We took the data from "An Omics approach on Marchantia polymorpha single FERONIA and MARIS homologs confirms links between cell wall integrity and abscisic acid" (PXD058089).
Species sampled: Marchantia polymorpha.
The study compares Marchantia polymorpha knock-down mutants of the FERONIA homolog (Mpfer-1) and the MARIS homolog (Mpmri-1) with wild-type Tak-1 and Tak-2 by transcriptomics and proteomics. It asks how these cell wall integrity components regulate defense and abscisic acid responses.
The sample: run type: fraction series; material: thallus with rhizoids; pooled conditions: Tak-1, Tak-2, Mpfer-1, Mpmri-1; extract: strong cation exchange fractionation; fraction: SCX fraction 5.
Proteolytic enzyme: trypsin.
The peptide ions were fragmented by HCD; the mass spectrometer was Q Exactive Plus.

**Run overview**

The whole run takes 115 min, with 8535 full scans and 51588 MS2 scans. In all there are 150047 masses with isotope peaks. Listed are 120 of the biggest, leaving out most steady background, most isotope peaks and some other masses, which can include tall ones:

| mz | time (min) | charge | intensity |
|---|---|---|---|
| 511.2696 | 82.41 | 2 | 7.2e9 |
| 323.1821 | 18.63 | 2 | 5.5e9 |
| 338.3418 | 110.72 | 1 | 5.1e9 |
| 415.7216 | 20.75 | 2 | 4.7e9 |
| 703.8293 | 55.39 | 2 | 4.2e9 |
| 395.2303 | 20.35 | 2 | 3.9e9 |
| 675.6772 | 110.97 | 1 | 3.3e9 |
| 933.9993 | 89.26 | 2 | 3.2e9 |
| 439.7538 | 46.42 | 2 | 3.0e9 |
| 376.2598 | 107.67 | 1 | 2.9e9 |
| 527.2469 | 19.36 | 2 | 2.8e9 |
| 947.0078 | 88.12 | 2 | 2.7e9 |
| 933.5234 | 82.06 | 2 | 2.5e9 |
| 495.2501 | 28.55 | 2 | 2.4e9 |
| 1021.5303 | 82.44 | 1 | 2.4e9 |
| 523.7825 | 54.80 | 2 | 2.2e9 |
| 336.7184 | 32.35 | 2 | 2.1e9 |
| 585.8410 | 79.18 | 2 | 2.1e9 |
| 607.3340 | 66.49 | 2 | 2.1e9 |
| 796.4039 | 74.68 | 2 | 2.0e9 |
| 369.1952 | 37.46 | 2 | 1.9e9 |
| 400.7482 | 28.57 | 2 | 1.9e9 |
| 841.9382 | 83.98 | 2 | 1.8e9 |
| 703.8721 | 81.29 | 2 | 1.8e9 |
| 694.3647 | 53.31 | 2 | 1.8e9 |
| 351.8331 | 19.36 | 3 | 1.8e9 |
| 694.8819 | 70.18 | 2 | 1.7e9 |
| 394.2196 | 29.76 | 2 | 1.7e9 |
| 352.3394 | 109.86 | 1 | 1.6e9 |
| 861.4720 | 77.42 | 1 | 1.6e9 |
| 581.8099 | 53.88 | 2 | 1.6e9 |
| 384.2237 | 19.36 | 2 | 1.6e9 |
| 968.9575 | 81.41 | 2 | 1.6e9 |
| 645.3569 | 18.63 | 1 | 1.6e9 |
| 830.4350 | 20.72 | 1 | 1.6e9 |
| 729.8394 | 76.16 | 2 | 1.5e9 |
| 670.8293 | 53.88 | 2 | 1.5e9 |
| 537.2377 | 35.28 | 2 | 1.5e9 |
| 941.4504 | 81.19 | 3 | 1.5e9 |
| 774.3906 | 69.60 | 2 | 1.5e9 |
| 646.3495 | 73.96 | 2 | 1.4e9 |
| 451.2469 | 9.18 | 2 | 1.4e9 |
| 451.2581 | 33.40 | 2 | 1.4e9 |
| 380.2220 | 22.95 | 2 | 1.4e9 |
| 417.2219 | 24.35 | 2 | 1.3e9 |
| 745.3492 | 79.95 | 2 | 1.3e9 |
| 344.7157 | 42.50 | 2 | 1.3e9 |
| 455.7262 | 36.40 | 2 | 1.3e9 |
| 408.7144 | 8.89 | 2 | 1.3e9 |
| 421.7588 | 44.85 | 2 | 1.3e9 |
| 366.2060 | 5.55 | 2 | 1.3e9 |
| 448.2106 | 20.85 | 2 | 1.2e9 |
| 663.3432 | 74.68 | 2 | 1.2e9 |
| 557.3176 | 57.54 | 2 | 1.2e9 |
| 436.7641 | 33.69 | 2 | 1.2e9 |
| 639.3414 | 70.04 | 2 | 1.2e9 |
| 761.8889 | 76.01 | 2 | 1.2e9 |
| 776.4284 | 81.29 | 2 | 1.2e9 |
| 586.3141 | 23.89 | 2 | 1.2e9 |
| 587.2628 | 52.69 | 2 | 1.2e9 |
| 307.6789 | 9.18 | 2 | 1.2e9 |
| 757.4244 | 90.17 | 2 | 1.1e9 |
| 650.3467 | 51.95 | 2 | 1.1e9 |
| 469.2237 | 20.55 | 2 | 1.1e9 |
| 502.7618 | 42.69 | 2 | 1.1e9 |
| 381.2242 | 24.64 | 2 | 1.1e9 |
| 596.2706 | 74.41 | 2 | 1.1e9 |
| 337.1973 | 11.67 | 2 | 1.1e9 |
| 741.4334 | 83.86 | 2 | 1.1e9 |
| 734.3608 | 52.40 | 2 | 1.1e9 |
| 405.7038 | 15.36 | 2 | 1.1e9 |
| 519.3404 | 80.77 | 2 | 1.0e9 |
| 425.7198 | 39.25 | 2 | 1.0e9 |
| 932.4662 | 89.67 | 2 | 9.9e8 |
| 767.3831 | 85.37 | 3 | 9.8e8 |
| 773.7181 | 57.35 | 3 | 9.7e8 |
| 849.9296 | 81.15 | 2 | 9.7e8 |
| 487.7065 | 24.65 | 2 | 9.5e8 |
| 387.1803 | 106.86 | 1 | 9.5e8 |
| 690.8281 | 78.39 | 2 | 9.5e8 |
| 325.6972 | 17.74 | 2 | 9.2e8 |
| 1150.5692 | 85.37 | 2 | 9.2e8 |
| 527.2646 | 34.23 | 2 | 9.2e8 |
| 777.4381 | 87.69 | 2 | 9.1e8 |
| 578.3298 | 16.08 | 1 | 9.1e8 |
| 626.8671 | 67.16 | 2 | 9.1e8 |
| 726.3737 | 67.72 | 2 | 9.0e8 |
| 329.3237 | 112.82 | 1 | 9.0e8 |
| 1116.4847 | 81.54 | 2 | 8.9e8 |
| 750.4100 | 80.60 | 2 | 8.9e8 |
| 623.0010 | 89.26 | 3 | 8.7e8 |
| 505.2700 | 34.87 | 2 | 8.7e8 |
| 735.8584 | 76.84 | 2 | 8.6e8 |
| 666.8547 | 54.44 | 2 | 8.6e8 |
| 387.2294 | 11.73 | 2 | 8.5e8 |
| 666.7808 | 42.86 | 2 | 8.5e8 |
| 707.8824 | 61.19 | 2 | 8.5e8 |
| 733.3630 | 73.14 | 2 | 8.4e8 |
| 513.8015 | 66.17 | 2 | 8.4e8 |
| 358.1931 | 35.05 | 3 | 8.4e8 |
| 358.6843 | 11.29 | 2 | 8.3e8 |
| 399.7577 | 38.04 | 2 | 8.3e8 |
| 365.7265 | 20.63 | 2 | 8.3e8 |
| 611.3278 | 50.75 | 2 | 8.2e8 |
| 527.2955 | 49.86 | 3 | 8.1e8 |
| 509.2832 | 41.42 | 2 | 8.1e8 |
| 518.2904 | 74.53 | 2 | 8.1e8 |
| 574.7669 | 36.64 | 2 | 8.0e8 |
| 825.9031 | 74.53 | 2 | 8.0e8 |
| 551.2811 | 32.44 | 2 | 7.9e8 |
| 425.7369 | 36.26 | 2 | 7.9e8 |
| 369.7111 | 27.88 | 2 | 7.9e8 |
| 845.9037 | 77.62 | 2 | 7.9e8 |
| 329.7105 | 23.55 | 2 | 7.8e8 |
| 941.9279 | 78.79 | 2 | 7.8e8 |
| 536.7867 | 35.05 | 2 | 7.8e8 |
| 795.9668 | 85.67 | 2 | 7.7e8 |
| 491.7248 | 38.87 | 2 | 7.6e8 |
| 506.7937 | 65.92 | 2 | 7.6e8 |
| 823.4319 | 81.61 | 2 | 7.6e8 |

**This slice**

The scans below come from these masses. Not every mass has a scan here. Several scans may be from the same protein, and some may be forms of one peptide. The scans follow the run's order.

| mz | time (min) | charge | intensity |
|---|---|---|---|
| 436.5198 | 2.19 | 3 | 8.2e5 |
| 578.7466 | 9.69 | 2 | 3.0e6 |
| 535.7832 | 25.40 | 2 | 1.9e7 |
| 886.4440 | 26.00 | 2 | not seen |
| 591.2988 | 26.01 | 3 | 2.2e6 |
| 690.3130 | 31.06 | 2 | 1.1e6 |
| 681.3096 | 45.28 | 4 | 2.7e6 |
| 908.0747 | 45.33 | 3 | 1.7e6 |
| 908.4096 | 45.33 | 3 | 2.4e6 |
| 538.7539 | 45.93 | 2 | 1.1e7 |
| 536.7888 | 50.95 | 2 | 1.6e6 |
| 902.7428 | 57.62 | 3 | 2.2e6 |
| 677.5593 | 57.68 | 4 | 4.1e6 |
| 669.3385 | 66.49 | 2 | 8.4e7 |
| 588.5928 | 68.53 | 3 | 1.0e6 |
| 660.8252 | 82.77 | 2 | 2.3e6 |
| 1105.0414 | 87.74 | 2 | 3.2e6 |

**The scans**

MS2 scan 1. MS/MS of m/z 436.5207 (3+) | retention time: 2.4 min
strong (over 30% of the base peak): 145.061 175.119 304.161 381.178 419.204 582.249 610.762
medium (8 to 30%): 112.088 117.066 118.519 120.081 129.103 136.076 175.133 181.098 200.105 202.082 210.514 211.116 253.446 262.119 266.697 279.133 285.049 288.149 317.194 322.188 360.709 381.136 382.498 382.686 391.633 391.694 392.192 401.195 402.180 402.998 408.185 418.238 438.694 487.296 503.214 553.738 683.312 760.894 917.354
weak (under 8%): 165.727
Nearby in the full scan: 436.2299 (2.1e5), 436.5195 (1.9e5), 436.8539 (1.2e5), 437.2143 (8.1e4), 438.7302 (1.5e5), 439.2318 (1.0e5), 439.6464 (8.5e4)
Marked peaks: 175.119: y1 +R; 304.161: y2 +E; 288.149: y4(2+) +RD; 381.178: y6(2+) +GE; 438.694: y7(2+) +D; 503.214: y8(2+) +E; 553.738: y9(2+) +T; 582.249: y10(2+) +G; 610.762: y11(2+) +G; 145.061: b2 +SG; 202.082: b3 +G; 117.066: a2; 112.088: R-NH3 immonium
Interpretation: SGGTEDGERDER (almost certain)
From: Uncharacterized protein (AXG93_441s1190, A0A176W2S6)

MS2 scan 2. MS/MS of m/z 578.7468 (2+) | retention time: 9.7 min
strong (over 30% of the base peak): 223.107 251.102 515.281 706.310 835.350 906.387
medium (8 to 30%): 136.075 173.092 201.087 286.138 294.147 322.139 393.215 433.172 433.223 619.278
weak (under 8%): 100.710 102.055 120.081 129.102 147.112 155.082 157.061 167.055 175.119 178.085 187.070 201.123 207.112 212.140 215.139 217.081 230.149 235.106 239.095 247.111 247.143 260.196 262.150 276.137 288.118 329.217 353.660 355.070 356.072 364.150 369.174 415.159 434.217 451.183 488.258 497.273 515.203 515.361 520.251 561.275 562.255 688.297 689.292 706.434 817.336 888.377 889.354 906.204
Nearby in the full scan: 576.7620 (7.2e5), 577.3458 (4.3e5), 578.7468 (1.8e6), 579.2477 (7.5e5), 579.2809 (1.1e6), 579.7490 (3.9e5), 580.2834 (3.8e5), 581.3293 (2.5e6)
Marked peaks: 175.119: y1 +R; 262.150: y2 +S; 562.255: y5 +EGN; 619.278: y6 +G; 706.310: y7 +S; 353.660: y7(2+); 835.350: y8 +E; 906.387: y9 +A; 251.102: b2 +SY; 322.139: b3 +A; 451.183: b4 +E; 688.297: y7-H2O; 817.336: y8-H2O; 888.377: y9-H2O; 889.354: y9-NH3; 433.172: b4-H2O; 223.107: a2; 294.147: a3; 173.092: int AE-CO; 187.070: int GE; 201.087: int AE; 207.112: int YA-CO; 217.081: int ES; 235.106: int YA; 288.118: int AES; 364.150: int YAE; 102.055: E immonium; 136.075: Y immonium
Interpretation: SYAESGEGNSR (almost certain)
From: Uncharacterized protein (AXG93_441s1190, A0A176W2S6)

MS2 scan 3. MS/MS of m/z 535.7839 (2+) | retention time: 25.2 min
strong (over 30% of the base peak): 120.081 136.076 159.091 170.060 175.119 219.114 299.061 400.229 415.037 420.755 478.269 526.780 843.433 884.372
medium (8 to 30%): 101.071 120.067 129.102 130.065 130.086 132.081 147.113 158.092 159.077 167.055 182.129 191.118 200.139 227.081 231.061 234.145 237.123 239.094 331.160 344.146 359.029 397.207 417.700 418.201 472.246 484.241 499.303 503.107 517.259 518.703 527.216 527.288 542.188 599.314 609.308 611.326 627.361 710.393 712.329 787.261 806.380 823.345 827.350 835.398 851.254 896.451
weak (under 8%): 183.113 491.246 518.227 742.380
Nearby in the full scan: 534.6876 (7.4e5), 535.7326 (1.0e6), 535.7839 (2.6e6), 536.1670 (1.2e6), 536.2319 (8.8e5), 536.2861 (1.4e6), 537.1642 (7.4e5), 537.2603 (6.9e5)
Marked peaks: 175.119: y1 +R; 400.229: y4 +GPA; 499.303: y5 +V; 627.361: y6 +Q; 742.380: y7 +D; 843.433: y8 +T; 896.451: b9; 158.092: y1-NH3; 101.071: a1; 200.139: a2; 526.780: prec-H2O(2+)
Interpretation: QVTDQVGPAR (highly likely)
From: Uncharacterized protein (AXG93_4875s1030, A0A176WNF0)

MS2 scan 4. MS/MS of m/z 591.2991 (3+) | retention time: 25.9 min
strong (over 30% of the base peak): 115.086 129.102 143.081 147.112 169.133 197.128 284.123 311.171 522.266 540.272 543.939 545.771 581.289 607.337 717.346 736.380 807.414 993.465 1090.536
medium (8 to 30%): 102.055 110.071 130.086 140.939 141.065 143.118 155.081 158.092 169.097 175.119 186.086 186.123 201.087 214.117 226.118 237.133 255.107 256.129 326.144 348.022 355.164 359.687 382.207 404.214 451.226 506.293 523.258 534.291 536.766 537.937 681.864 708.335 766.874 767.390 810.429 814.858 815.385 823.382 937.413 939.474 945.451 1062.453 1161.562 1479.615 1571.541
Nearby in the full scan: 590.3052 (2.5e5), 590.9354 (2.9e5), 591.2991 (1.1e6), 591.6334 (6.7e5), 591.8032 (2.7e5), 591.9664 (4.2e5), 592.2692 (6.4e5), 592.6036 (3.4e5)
Marked peaks: 147.112: y1 +K; 506.293: y5; 607.337: y6 +T; 736.380: y7 +E; 807.414: y8 +A; 404.214: y8(2+); 993.465: y10 +GE; 1090.536: y11 +P; 545.771: y11(2+); 1161.562: y12 +A; 581.289: y12(2+); 717.346: y15(2+) +NAS; 766.874: y16(2+) +V; 543.939: y17(3+) +P; 143.081: b2 +AA; 129.102: y1-H2O; 130.086: y1-NH3; 359.687: y7-H2O(2+); 536.766: y11-H2O(2+); 708.335: y15-H2O(2+); 115.086: a2; 155.081: int PG; 158.092: int NA-CO; 169.097: int AP; 169.133: int PV-CO; 186.086: int NA; 186.123: int GK; 197.128: int PV; 201.087: int EA; 214.117: int VN; 226.118: int APG; 256.129: int SAP; 284.123: int PGE; 311.171: int PVN; 382.207: int APVN; 540.272: int PVNASA; 102.055: E immonium
Interpretation: AAPVNASAPGEAETSSGKK (almost certain)
From: DNL-type domain-containing protein (AXG93_961s1110, A0A176VRV1)

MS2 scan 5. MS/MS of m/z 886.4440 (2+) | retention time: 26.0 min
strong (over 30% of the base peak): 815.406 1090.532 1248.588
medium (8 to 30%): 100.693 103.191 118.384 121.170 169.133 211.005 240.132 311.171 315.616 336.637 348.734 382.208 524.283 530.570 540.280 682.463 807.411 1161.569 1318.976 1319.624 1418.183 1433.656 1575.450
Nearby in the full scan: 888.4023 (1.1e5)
Same neutral mass as scan 4, at another charge and at about the same time. Recurring here: scan 4's y8, y11 and y12.
Marked peaks: 807.411: y8; 1090.532: y11 +PGE; 1161.569: y12 +A; 1248.588: y13 +S; 1319.624: y14 +A; 1433.656: y15 +N; 815.406: y17(2+) +PV; 240.132: b3 +AAP; 524.283: b6 +VNA; 311.171: int PVN; 382.208: int APVN
Interpretation: AAPVNASAPGEAETSSGKK (highly likely)
From: DNL-type domain-containing protein (AXG93_961s1110, A0A176VRV1)

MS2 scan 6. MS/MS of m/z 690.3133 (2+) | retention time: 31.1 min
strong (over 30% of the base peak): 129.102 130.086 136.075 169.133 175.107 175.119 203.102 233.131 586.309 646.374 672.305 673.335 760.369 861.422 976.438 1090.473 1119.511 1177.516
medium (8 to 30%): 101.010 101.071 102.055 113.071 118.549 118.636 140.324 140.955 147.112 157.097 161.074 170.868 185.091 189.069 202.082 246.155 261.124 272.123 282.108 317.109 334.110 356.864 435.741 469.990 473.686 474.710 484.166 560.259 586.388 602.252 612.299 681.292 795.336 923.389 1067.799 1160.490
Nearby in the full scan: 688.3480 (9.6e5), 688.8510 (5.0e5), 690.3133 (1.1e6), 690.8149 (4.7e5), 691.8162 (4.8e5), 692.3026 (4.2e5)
Marked peaks: 175.119: y1 +R; 246.155: y2 +A; 586.309: y5 +PGW; 673.335: y6 +S; 760.369: y7 +S; 861.422: y8 +T; 976.438: y9 +D; 1090.473: y10 +N; 1177.516: y11 +S; 203.102: b2 +TT; 1160.490: y11-NH3; 185.091: b2-H2O; 272.123: b3-H2O; 602.252: b6-H2O; 175.107: a2; 202.082: int SN; 317.109: int SND
Interpretation: TTSNDTSSPGWAR (almost certain)
From: Uncharacterized protein (AXG93_441s1190, A0A176W2S6)

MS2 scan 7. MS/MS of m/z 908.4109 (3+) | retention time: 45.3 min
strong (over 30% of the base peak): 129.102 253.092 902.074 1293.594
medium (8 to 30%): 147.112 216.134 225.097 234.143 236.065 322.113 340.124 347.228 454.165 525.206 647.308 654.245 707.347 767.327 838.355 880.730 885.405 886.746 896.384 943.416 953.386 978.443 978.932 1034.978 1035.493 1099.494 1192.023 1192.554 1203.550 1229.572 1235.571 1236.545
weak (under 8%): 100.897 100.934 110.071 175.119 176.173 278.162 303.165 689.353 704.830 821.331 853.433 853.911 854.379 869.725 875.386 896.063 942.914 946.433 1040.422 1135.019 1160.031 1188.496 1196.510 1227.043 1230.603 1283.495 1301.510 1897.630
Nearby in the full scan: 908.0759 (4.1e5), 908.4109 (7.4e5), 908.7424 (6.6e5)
Marked peaks: 147.112: y1 +K; 234.143: y2 +S; 347.228: y3 +L; 707.347: y7; 854.379: y8 +M(ox); 1293.594: y12; 647.308: y12(2+); 885.405: y17(2+); 942.914: y18(2+) +D; 978.443: y19(2+) +A; 1034.978: y20(2+) +L; 1099.494: y21(2+) +E; 1135.019: y22(2+) +A; 1192.023: y23(2+) +N; 1235.571: y24(2+) +S; 869.725: y25(3+) +H; 253.092: b2 +DH; 340.124: b3 +S; 454.165: b4 +N; 525.206: b5 +A; 654.245: b6 +E; 767.327: b7 +L; 838.355: b8 +A; 953.386: b9 +D; 1040.422: b10 +S; 1301.510: b13 +SSS; 1188.496: b23(2+); 129.102: y1-H2O; 216.134: y2-H2O; 689.353: y7-H2O; 1227.043: y24-NH3(2+); 322.113: b3-H2O; 821.331: b8-NH3; 1283.495: b13-H2O; 1236.545: b24-NH3(2+); 225.097: a2; 902.074: prec-H2O(3+); 303.165: int SSK; 110.071: H immonium; 943.416: y18(2+) isotope
Interpretation: DHSNAELADSSSSKPDNLM(ox)GSTDLSK at M+1 (almost certain)
From: Uncharacterized protein (AXG93_441s1190, A0A176W2S6)

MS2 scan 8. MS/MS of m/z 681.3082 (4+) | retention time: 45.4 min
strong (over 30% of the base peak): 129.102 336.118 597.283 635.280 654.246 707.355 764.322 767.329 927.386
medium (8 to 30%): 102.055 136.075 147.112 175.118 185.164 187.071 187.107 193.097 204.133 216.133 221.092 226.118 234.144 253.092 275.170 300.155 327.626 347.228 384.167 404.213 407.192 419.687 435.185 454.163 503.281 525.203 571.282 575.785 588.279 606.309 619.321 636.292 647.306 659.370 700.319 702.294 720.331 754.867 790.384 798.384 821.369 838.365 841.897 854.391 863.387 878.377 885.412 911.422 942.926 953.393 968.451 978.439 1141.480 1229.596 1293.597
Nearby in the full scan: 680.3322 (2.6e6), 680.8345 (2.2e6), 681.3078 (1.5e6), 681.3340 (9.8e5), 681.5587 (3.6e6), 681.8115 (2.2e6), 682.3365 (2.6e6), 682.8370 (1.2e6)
Marked peaks: 147.112: y1 +K; 234.144: y2 +S; 347.228: y3 +L; 707.355: y7; 854.391: y8 +M(ox); 1293.597: y12; 647.306: y12(2+); 754.867: y14(2+) +SK; 798.384: y15(2+) +S; 841.897: y16(2+) +S; 885.412: y17(2+) +S; 942.926: y18(2+) +D; 978.439: y19(2+) +A; 253.092: b2 +DH; 454.163: b4 +SN; 525.203: b5 +A; 654.246: b6 +E; 327.626: b6(2+); 767.329: b7 +L; 384.167: b7(2+); 838.365: b8 +A; 419.687: b8(2+); 953.393: b9 +D; 878.377: b17(2+); 129.102: y1-H2O; 216.133: y2-H2O; 1229.596: y12-CH4SO; 187.071: int AD; 300.155: int LAD; 102.055: E immonium
Interpretation: DHSNAELADSSSSKPDNLM(ox)GSTDLSK (almost certain)
From: Uncharacterized protein (AXG93_441s1190, A0A176W2S6)

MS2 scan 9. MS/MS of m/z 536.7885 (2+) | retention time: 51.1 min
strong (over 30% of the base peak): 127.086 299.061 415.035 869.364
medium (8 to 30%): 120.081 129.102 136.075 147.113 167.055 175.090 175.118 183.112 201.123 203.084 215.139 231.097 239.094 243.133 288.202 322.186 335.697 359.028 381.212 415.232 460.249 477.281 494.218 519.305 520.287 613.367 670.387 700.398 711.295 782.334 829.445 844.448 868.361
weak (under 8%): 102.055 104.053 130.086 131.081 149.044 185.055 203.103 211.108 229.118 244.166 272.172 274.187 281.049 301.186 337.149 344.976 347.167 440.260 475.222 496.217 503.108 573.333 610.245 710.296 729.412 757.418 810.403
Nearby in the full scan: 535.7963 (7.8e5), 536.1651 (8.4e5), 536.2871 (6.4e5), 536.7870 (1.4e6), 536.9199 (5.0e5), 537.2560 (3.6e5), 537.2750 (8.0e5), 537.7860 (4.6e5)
Marked peaks: 175.118: y1 +R; 347.167: y3 +GD; 460.249: y4 +L; 573.333: y5 +L; 670.387: y6 +P; 335.697: y6(2+); 757.418: y7 +S; 844.448: y8 +S; 229.118: b2 +EV; 211.108: b2-H2O; 102.055: a1; 201.123: a2
Interpretation: EVSSPLLGDR (highly likely)
From: Uncharacterized protein (MARPO_0075s0016, A0A2R6WM09)

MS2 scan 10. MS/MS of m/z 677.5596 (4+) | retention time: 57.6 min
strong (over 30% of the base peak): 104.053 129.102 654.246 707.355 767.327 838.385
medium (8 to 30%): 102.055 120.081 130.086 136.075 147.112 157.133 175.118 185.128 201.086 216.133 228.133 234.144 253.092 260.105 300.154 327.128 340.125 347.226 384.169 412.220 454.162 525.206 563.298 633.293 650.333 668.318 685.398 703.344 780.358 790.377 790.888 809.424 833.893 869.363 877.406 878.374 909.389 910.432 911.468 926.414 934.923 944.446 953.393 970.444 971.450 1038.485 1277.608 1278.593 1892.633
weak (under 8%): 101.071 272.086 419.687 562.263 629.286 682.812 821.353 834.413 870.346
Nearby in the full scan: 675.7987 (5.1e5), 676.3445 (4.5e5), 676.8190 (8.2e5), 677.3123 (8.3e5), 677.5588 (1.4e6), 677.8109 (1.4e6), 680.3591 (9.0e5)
Marked peaks: 147.112: y1 +K; 234.144: y2 +S; 347.226: y3 +L; 563.298: y5 +TD; 650.333: y6 +S; 707.355: y7 +G; 1277.608: y12; 703.344: y13(2+) +K; 790.377: y15(2+) +SS; 833.893: y16(2+) +S; 877.406: y17(2+) +S; 970.444: y19(2+) +AD; 253.092: b2 +DH; 340.125: b3 +S; 454.162: b4 +N; 525.206: b5 +A; 654.246: b6 +E; 767.327: b7 +L; 384.169: b7(2+); 419.687: b8(2+) +A; 953.393: b9 +D; 821.353: b16(2+); 878.374: b17(2+) +N; 934.923: b18(2+) +L; 129.102: y1-H2O; 130.086: y1-NH3; 216.133: y2-H2O; 869.363: b17-H2O(2+); 926.414: b18-NH3(2+); 157.133: int LA-CO; 185.128: int LA; 201.086: int AE; 228.133: int NL; 300.154: int LAD; 327.128: int PDN; 102.055: E immonium; 104.053: M immonium
Interpretation: DHSNAELADSSSSKPDNLMGSTDLSK at M+1 (almost certain)
From: Uncharacterized protein (AXG93_441s1190, A0A176W2S6)

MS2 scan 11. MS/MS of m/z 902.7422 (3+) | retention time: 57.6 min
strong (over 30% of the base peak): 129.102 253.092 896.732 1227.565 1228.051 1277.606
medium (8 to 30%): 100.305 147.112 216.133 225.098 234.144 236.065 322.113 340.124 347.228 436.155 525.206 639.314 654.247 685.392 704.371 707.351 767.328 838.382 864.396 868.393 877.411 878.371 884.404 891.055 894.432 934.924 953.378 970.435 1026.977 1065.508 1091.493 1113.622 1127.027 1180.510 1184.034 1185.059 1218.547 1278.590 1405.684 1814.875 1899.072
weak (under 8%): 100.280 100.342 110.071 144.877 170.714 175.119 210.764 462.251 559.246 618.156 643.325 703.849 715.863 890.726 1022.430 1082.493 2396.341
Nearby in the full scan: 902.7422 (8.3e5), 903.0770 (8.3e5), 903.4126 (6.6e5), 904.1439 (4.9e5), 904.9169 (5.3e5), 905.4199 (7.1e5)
Compared with scan 8, this peptide measures about 16.00 Da lighter. The peaks in common include that scan's b7, b8, b9, b17(2+), y1, y2, y3 and y7. Moved by the same mass, divided by the ion's charge: scan 8's y12 to 1277.606, y12(2+) to 639.314, y17(2+) to 877.411, y19(2+) to 970.435.
Marked peaks: 147.112: y1 +K; 234.144: y2 +S; 347.228: y3 +L; 462.251: y4 +D; 707.351: y7 +GST; 1065.508: y10 +NLM; 1277.606: y12 +PD; 639.314: y12(2+); 1405.684: y13 +K; 877.411: y17(2+); 970.435: y19(2+) +AD; 1026.977: y20(2+) +L; 1091.493: y21(2+) +E; 1127.027: y22(2+) +A; 1184.034: y23(2+) +N; 1227.565: y24(2+) +S; 864.396: y25(3+) +H; 253.092: b2 +DH; 340.124: b3 +S; 525.206: b5 +NA; 654.247: b6 +E; 767.328: b7 +L; 838.382: b8 +A; 953.378: b9 +D; 878.371: b17(2+); 934.924: b18(2+) +L; 1180.510: b23(2+); 129.102: y1-H2O; 216.133: y2-H2O; 1082.493: y21-H2O(2+); 1218.547: y24-H2O(2+); 322.113: b3-H2O; 436.155: b4-H2O; 1022.430: b10-H2O; 1228.051: b24-H2O(2+); 225.098: a2; 896.732: prec-H2O(3+); 110.071: H immonium
Interpretation: DHSNAELADSSSSKPDNLMGSTDLSK (almost certain)
From: Uncharacterized protein (AXG93_441s1190, A0A176W2S6)

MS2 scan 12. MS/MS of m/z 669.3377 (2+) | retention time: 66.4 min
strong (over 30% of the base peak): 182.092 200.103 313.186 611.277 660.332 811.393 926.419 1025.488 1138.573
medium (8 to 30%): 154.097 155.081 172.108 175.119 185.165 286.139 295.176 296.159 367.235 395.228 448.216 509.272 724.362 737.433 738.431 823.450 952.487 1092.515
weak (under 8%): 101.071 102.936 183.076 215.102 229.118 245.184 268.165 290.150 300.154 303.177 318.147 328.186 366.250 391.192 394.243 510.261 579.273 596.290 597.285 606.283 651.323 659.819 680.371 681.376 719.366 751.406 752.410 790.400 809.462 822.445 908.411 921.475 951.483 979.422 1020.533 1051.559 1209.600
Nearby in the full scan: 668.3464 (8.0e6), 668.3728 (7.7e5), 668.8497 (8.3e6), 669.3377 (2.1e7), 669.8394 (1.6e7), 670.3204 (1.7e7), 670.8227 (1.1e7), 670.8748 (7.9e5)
Marked peaks: 175.119: y1 +R; 391.192: y3 +TD; 448.216: y4 +G; 611.277: y5 +Y; 724.362: y6 +L; 811.393: y7 +S; 926.419: y8 +D; 1025.488: y9 +V; 1138.573: y10 +L; 1209.600: y11 +A; 200.103: b2 +QA; 313.186: b3 +L; 908.411: y8-H2O; 182.092: b2-H2O; 183.076: b2-NH3; 295.176: b3-H2O; 296.159: b3-NH3; 394.243: b4-H2O; 395.228: b4-NH3; 509.272: b5-H2O; 597.285: b6-NH3; 101.071: a1; 172.108: a2; 660.332: prec-H2O(2+); 215.102: int VD; 328.186: int LVD
Interpretation: QALVDSLYGTDR (almost certain)
From: Plastid lipid-associated protein/fibrillin conserved domain-containing protein (AXG93_4605s1020, A0A176WNQ1)

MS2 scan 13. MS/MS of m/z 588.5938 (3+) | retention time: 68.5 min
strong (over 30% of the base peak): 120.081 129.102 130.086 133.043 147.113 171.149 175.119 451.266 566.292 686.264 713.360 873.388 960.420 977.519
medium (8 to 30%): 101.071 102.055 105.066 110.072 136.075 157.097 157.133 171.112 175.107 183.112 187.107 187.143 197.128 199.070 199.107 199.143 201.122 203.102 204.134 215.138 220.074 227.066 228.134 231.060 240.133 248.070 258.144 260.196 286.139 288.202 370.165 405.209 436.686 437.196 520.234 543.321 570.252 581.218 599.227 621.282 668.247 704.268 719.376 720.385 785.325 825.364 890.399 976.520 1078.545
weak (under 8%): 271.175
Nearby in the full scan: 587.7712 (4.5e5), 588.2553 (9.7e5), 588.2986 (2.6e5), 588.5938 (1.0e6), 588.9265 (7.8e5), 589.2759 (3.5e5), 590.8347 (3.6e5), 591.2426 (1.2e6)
Marked peaks: 175.119: y1 +R; 288.202: y2 +L; 451.266: y3 +Y; 566.292: y4 +D; 713.360: y5 +F; 873.388: y6 +C(cam); 437.196: y6(2+); 960.420: y7 +S; 704.268: b6; 271.175: y2-NH3; 227.066: b2-H2O; 599.227: b5-H2O; 686.264: b6-H2O; 785.325: b7-H2O; 436.686: b8-H2O(2+); 102.055: a1; 187.107: int SV; 220.074: int SC(cam)-CO; 240.133: int EK-H2O; 248.070: int SC(cam); 258.144: int EK; 120.081: F immonium; 133.043: C(cam) immonium; 136.075: Y immonium
Interpretation: EDEKDSVSC(cam)FDYLR at M+1 (almost certain)
From: Uncharacterized protein (AXG93_441s1190, A0A176W2S6)

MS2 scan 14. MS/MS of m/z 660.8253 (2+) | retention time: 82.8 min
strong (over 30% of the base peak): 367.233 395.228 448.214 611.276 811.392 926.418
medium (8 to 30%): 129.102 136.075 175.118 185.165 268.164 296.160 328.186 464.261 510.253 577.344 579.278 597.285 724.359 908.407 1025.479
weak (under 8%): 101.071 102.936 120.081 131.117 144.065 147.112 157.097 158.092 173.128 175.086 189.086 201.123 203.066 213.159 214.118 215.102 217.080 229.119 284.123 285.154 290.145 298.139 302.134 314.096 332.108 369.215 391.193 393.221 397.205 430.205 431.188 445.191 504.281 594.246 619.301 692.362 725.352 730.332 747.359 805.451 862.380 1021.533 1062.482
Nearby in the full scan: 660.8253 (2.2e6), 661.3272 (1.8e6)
Against scan 12, this peptide measures about 17.02 Da lighter. The peaks in common include scan 12's y1, y3, y4, y5, y6, y7, y8 and y9. Shifted by that mass: that scan's b3 to 296.160.
Marked peaks: 175.118: y1 +R; 290.145: y2 +D; 391.193: y3 +T; 448.214: y4 +G; 611.276: y5 +Y; 724.359: y6 +L; 811.392: y7 +S; 926.418: y8 +D; 1025.479: y9 +V; 296.160: b3 +(pyro)-QAL; 395.228: b4 +V; 510.253: b5 +D; 597.285: b6 +S; 158.092: y1-NH3; 430.205: y4-H2O; 431.188: y4-NH3; 594.246: y5-NH3; 908.407: y8-H2O; 579.278: b6-H2O; 692.362: b7-H2O; 268.164: a3; 367.233: a4; 173.128: int SL-CO; 185.165: int LV-CO; 189.086: int TD-CO; 201.123: int SL; 203.066: int DS; 213.159: int LV; 215.102: int VD; 217.080: int TD; 284.123: int VDS-H2O; 302.134: int VDS; 328.186: int LVD; 101.071: Q immonium; 136.075: Y immonium
Interpretation: (pyro)-QALVDSLYGTDR (almost certain)
From: Plastid lipid-associated protein/fibrillin conserved domain-containing protein (AXG93_4605s1020, A0A176WNQ1)

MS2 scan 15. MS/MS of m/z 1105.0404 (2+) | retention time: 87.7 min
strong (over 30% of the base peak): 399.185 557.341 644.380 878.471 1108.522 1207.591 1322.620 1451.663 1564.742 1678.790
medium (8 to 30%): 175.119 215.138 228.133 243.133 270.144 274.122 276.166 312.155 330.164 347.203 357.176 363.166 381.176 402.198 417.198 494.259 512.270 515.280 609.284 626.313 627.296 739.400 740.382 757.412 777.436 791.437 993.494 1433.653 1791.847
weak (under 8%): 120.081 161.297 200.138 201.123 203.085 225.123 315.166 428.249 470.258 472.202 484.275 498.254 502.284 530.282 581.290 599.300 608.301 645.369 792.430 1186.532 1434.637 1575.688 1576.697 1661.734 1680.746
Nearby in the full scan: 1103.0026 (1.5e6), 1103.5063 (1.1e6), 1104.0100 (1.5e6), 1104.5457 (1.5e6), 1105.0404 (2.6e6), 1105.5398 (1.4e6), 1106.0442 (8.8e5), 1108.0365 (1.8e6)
Marked peaks: 175.119: y1 +R; 276.166: y2 +T; 347.203: y3 +A; 557.341: y5 +PI; 791.437: y7 +FS; 878.471: y8 +S; 993.494: y9 +D; 1108.522: y10 +D; 1207.591: y11 +V; 1322.620: y12 +D; 1451.663: y13 +E; 1564.742: y14 +I; 1678.790: y15 +N; 243.133: b2 +EI; 330.164: b3 +S; 417.198: b4 +S; 530.282: b5 +L; 757.412: b7 +NI; 1433.653: y13-H2O; 1434.637: y13-NH3; 225.123: b2-H2O; 312.155: b3-H2O; 399.185: b4-H2O; 512.270: b5-H2O; 626.313: b6-H2O; 627.296: b6-NH3; 739.400: b7-H2O; 740.382: b7-NH3; 215.138: a2; 502.284: a5; 200.138: int LN-CO; 201.123: int IS; 228.133: int LN; 315.166: int SLN; 357.176: int NIE; 402.198: int SSLN; 428.249: int SLNI; 470.258: int LNIE; 472.202: int NIED; 120.081: F immonium
Interpretation: EISSLNIEDVDDSFSPIATR at M+1 (almost certain)
From: Uncharacterized protein (AXG93_441s1190, A0A176W2S6)

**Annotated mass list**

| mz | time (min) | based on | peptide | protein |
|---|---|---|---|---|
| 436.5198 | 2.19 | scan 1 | SGGTEDGERDER | Uncharacterized protein (A0A176W2S6) |
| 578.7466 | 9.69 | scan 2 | SYAESGEGNSR | Uncharacterized protein (A0A176W2S6) |
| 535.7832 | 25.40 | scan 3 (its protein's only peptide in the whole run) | QVTDQVGPAR | Uncharacterized protein (A0A176WNF0) (rests on one peptide) |
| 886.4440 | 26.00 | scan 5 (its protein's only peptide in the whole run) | AAPVNASAPGEAETSSGKK | DNL-type domain-containing protein (A0A176VRV1) (rests on one peptide) |
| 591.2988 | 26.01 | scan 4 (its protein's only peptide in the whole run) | AAPVNASAPGEAETSSGKK | DNL-type domain-containing protein (A0A176VRV1) (rests on one peptide) |
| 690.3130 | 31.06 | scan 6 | TTSNDTSSPGWAR | Uncharacterized protein (A0A176W2S6) |
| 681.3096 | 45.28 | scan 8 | DHSNAELADSSSSKPDNLM(ox)GSTDLSK | Uncharacterized protein (A0A176W2S6) |
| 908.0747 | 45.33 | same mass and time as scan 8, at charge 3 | DHSNAELADSSSSKPDNLM(ox)GSTDLSK | Uncharacterized protein (A0A176W2S6) |
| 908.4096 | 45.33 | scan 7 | DHSNAELADSSSSKPDNLM(ox)GSTDLSK at M+1 | Uncharacterized protein (A0A176W2S6) |
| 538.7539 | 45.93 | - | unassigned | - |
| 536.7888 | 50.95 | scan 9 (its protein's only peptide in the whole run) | EVSSPLLGDR | Uncharacterized protein (A0A2R6WM09) (rests on one peptide) |
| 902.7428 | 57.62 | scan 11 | DHSNAELADSSSSKPDNLMGSTDLSK | Uncharacterized protein (A0A176W2S6) |
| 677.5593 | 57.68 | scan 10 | DHSNAELADSSSSKPDNLMGSTDLSK at M+1 | Uncharacterized protein (A0A176W2S6) |
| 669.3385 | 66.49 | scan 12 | QALVDSLYGTDR | Plastid lipid-associated protein/fibrillin conserved domain-containing protein (A0A176WNQ1) |
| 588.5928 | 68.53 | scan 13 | EDEKDSVSC(cam)FDYLR at M+1 | Uncharacterized protein (A0A176W2S6) |
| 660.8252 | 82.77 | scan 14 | (pyro)-QALVDSLYGTDR | Plastid lipid-associated protein/fibrillin conserved domain-containing protein (A0A176WNQ1) |
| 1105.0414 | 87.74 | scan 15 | EISSLNIEDVDDSFSPIATR at M+1 | Uncharacterized protein (A0A176W2S6) |

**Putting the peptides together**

- Scans 1, 2, 6, 7, 8, 10, 11, 13 and 15: 6 peptides of Uncharacterized protein (AXG93_441s1190, A0A176W2S6). These scans cover residues 4-16, 203-213, 358-369, 418-463 and 1047-1060 of its 1893 residues.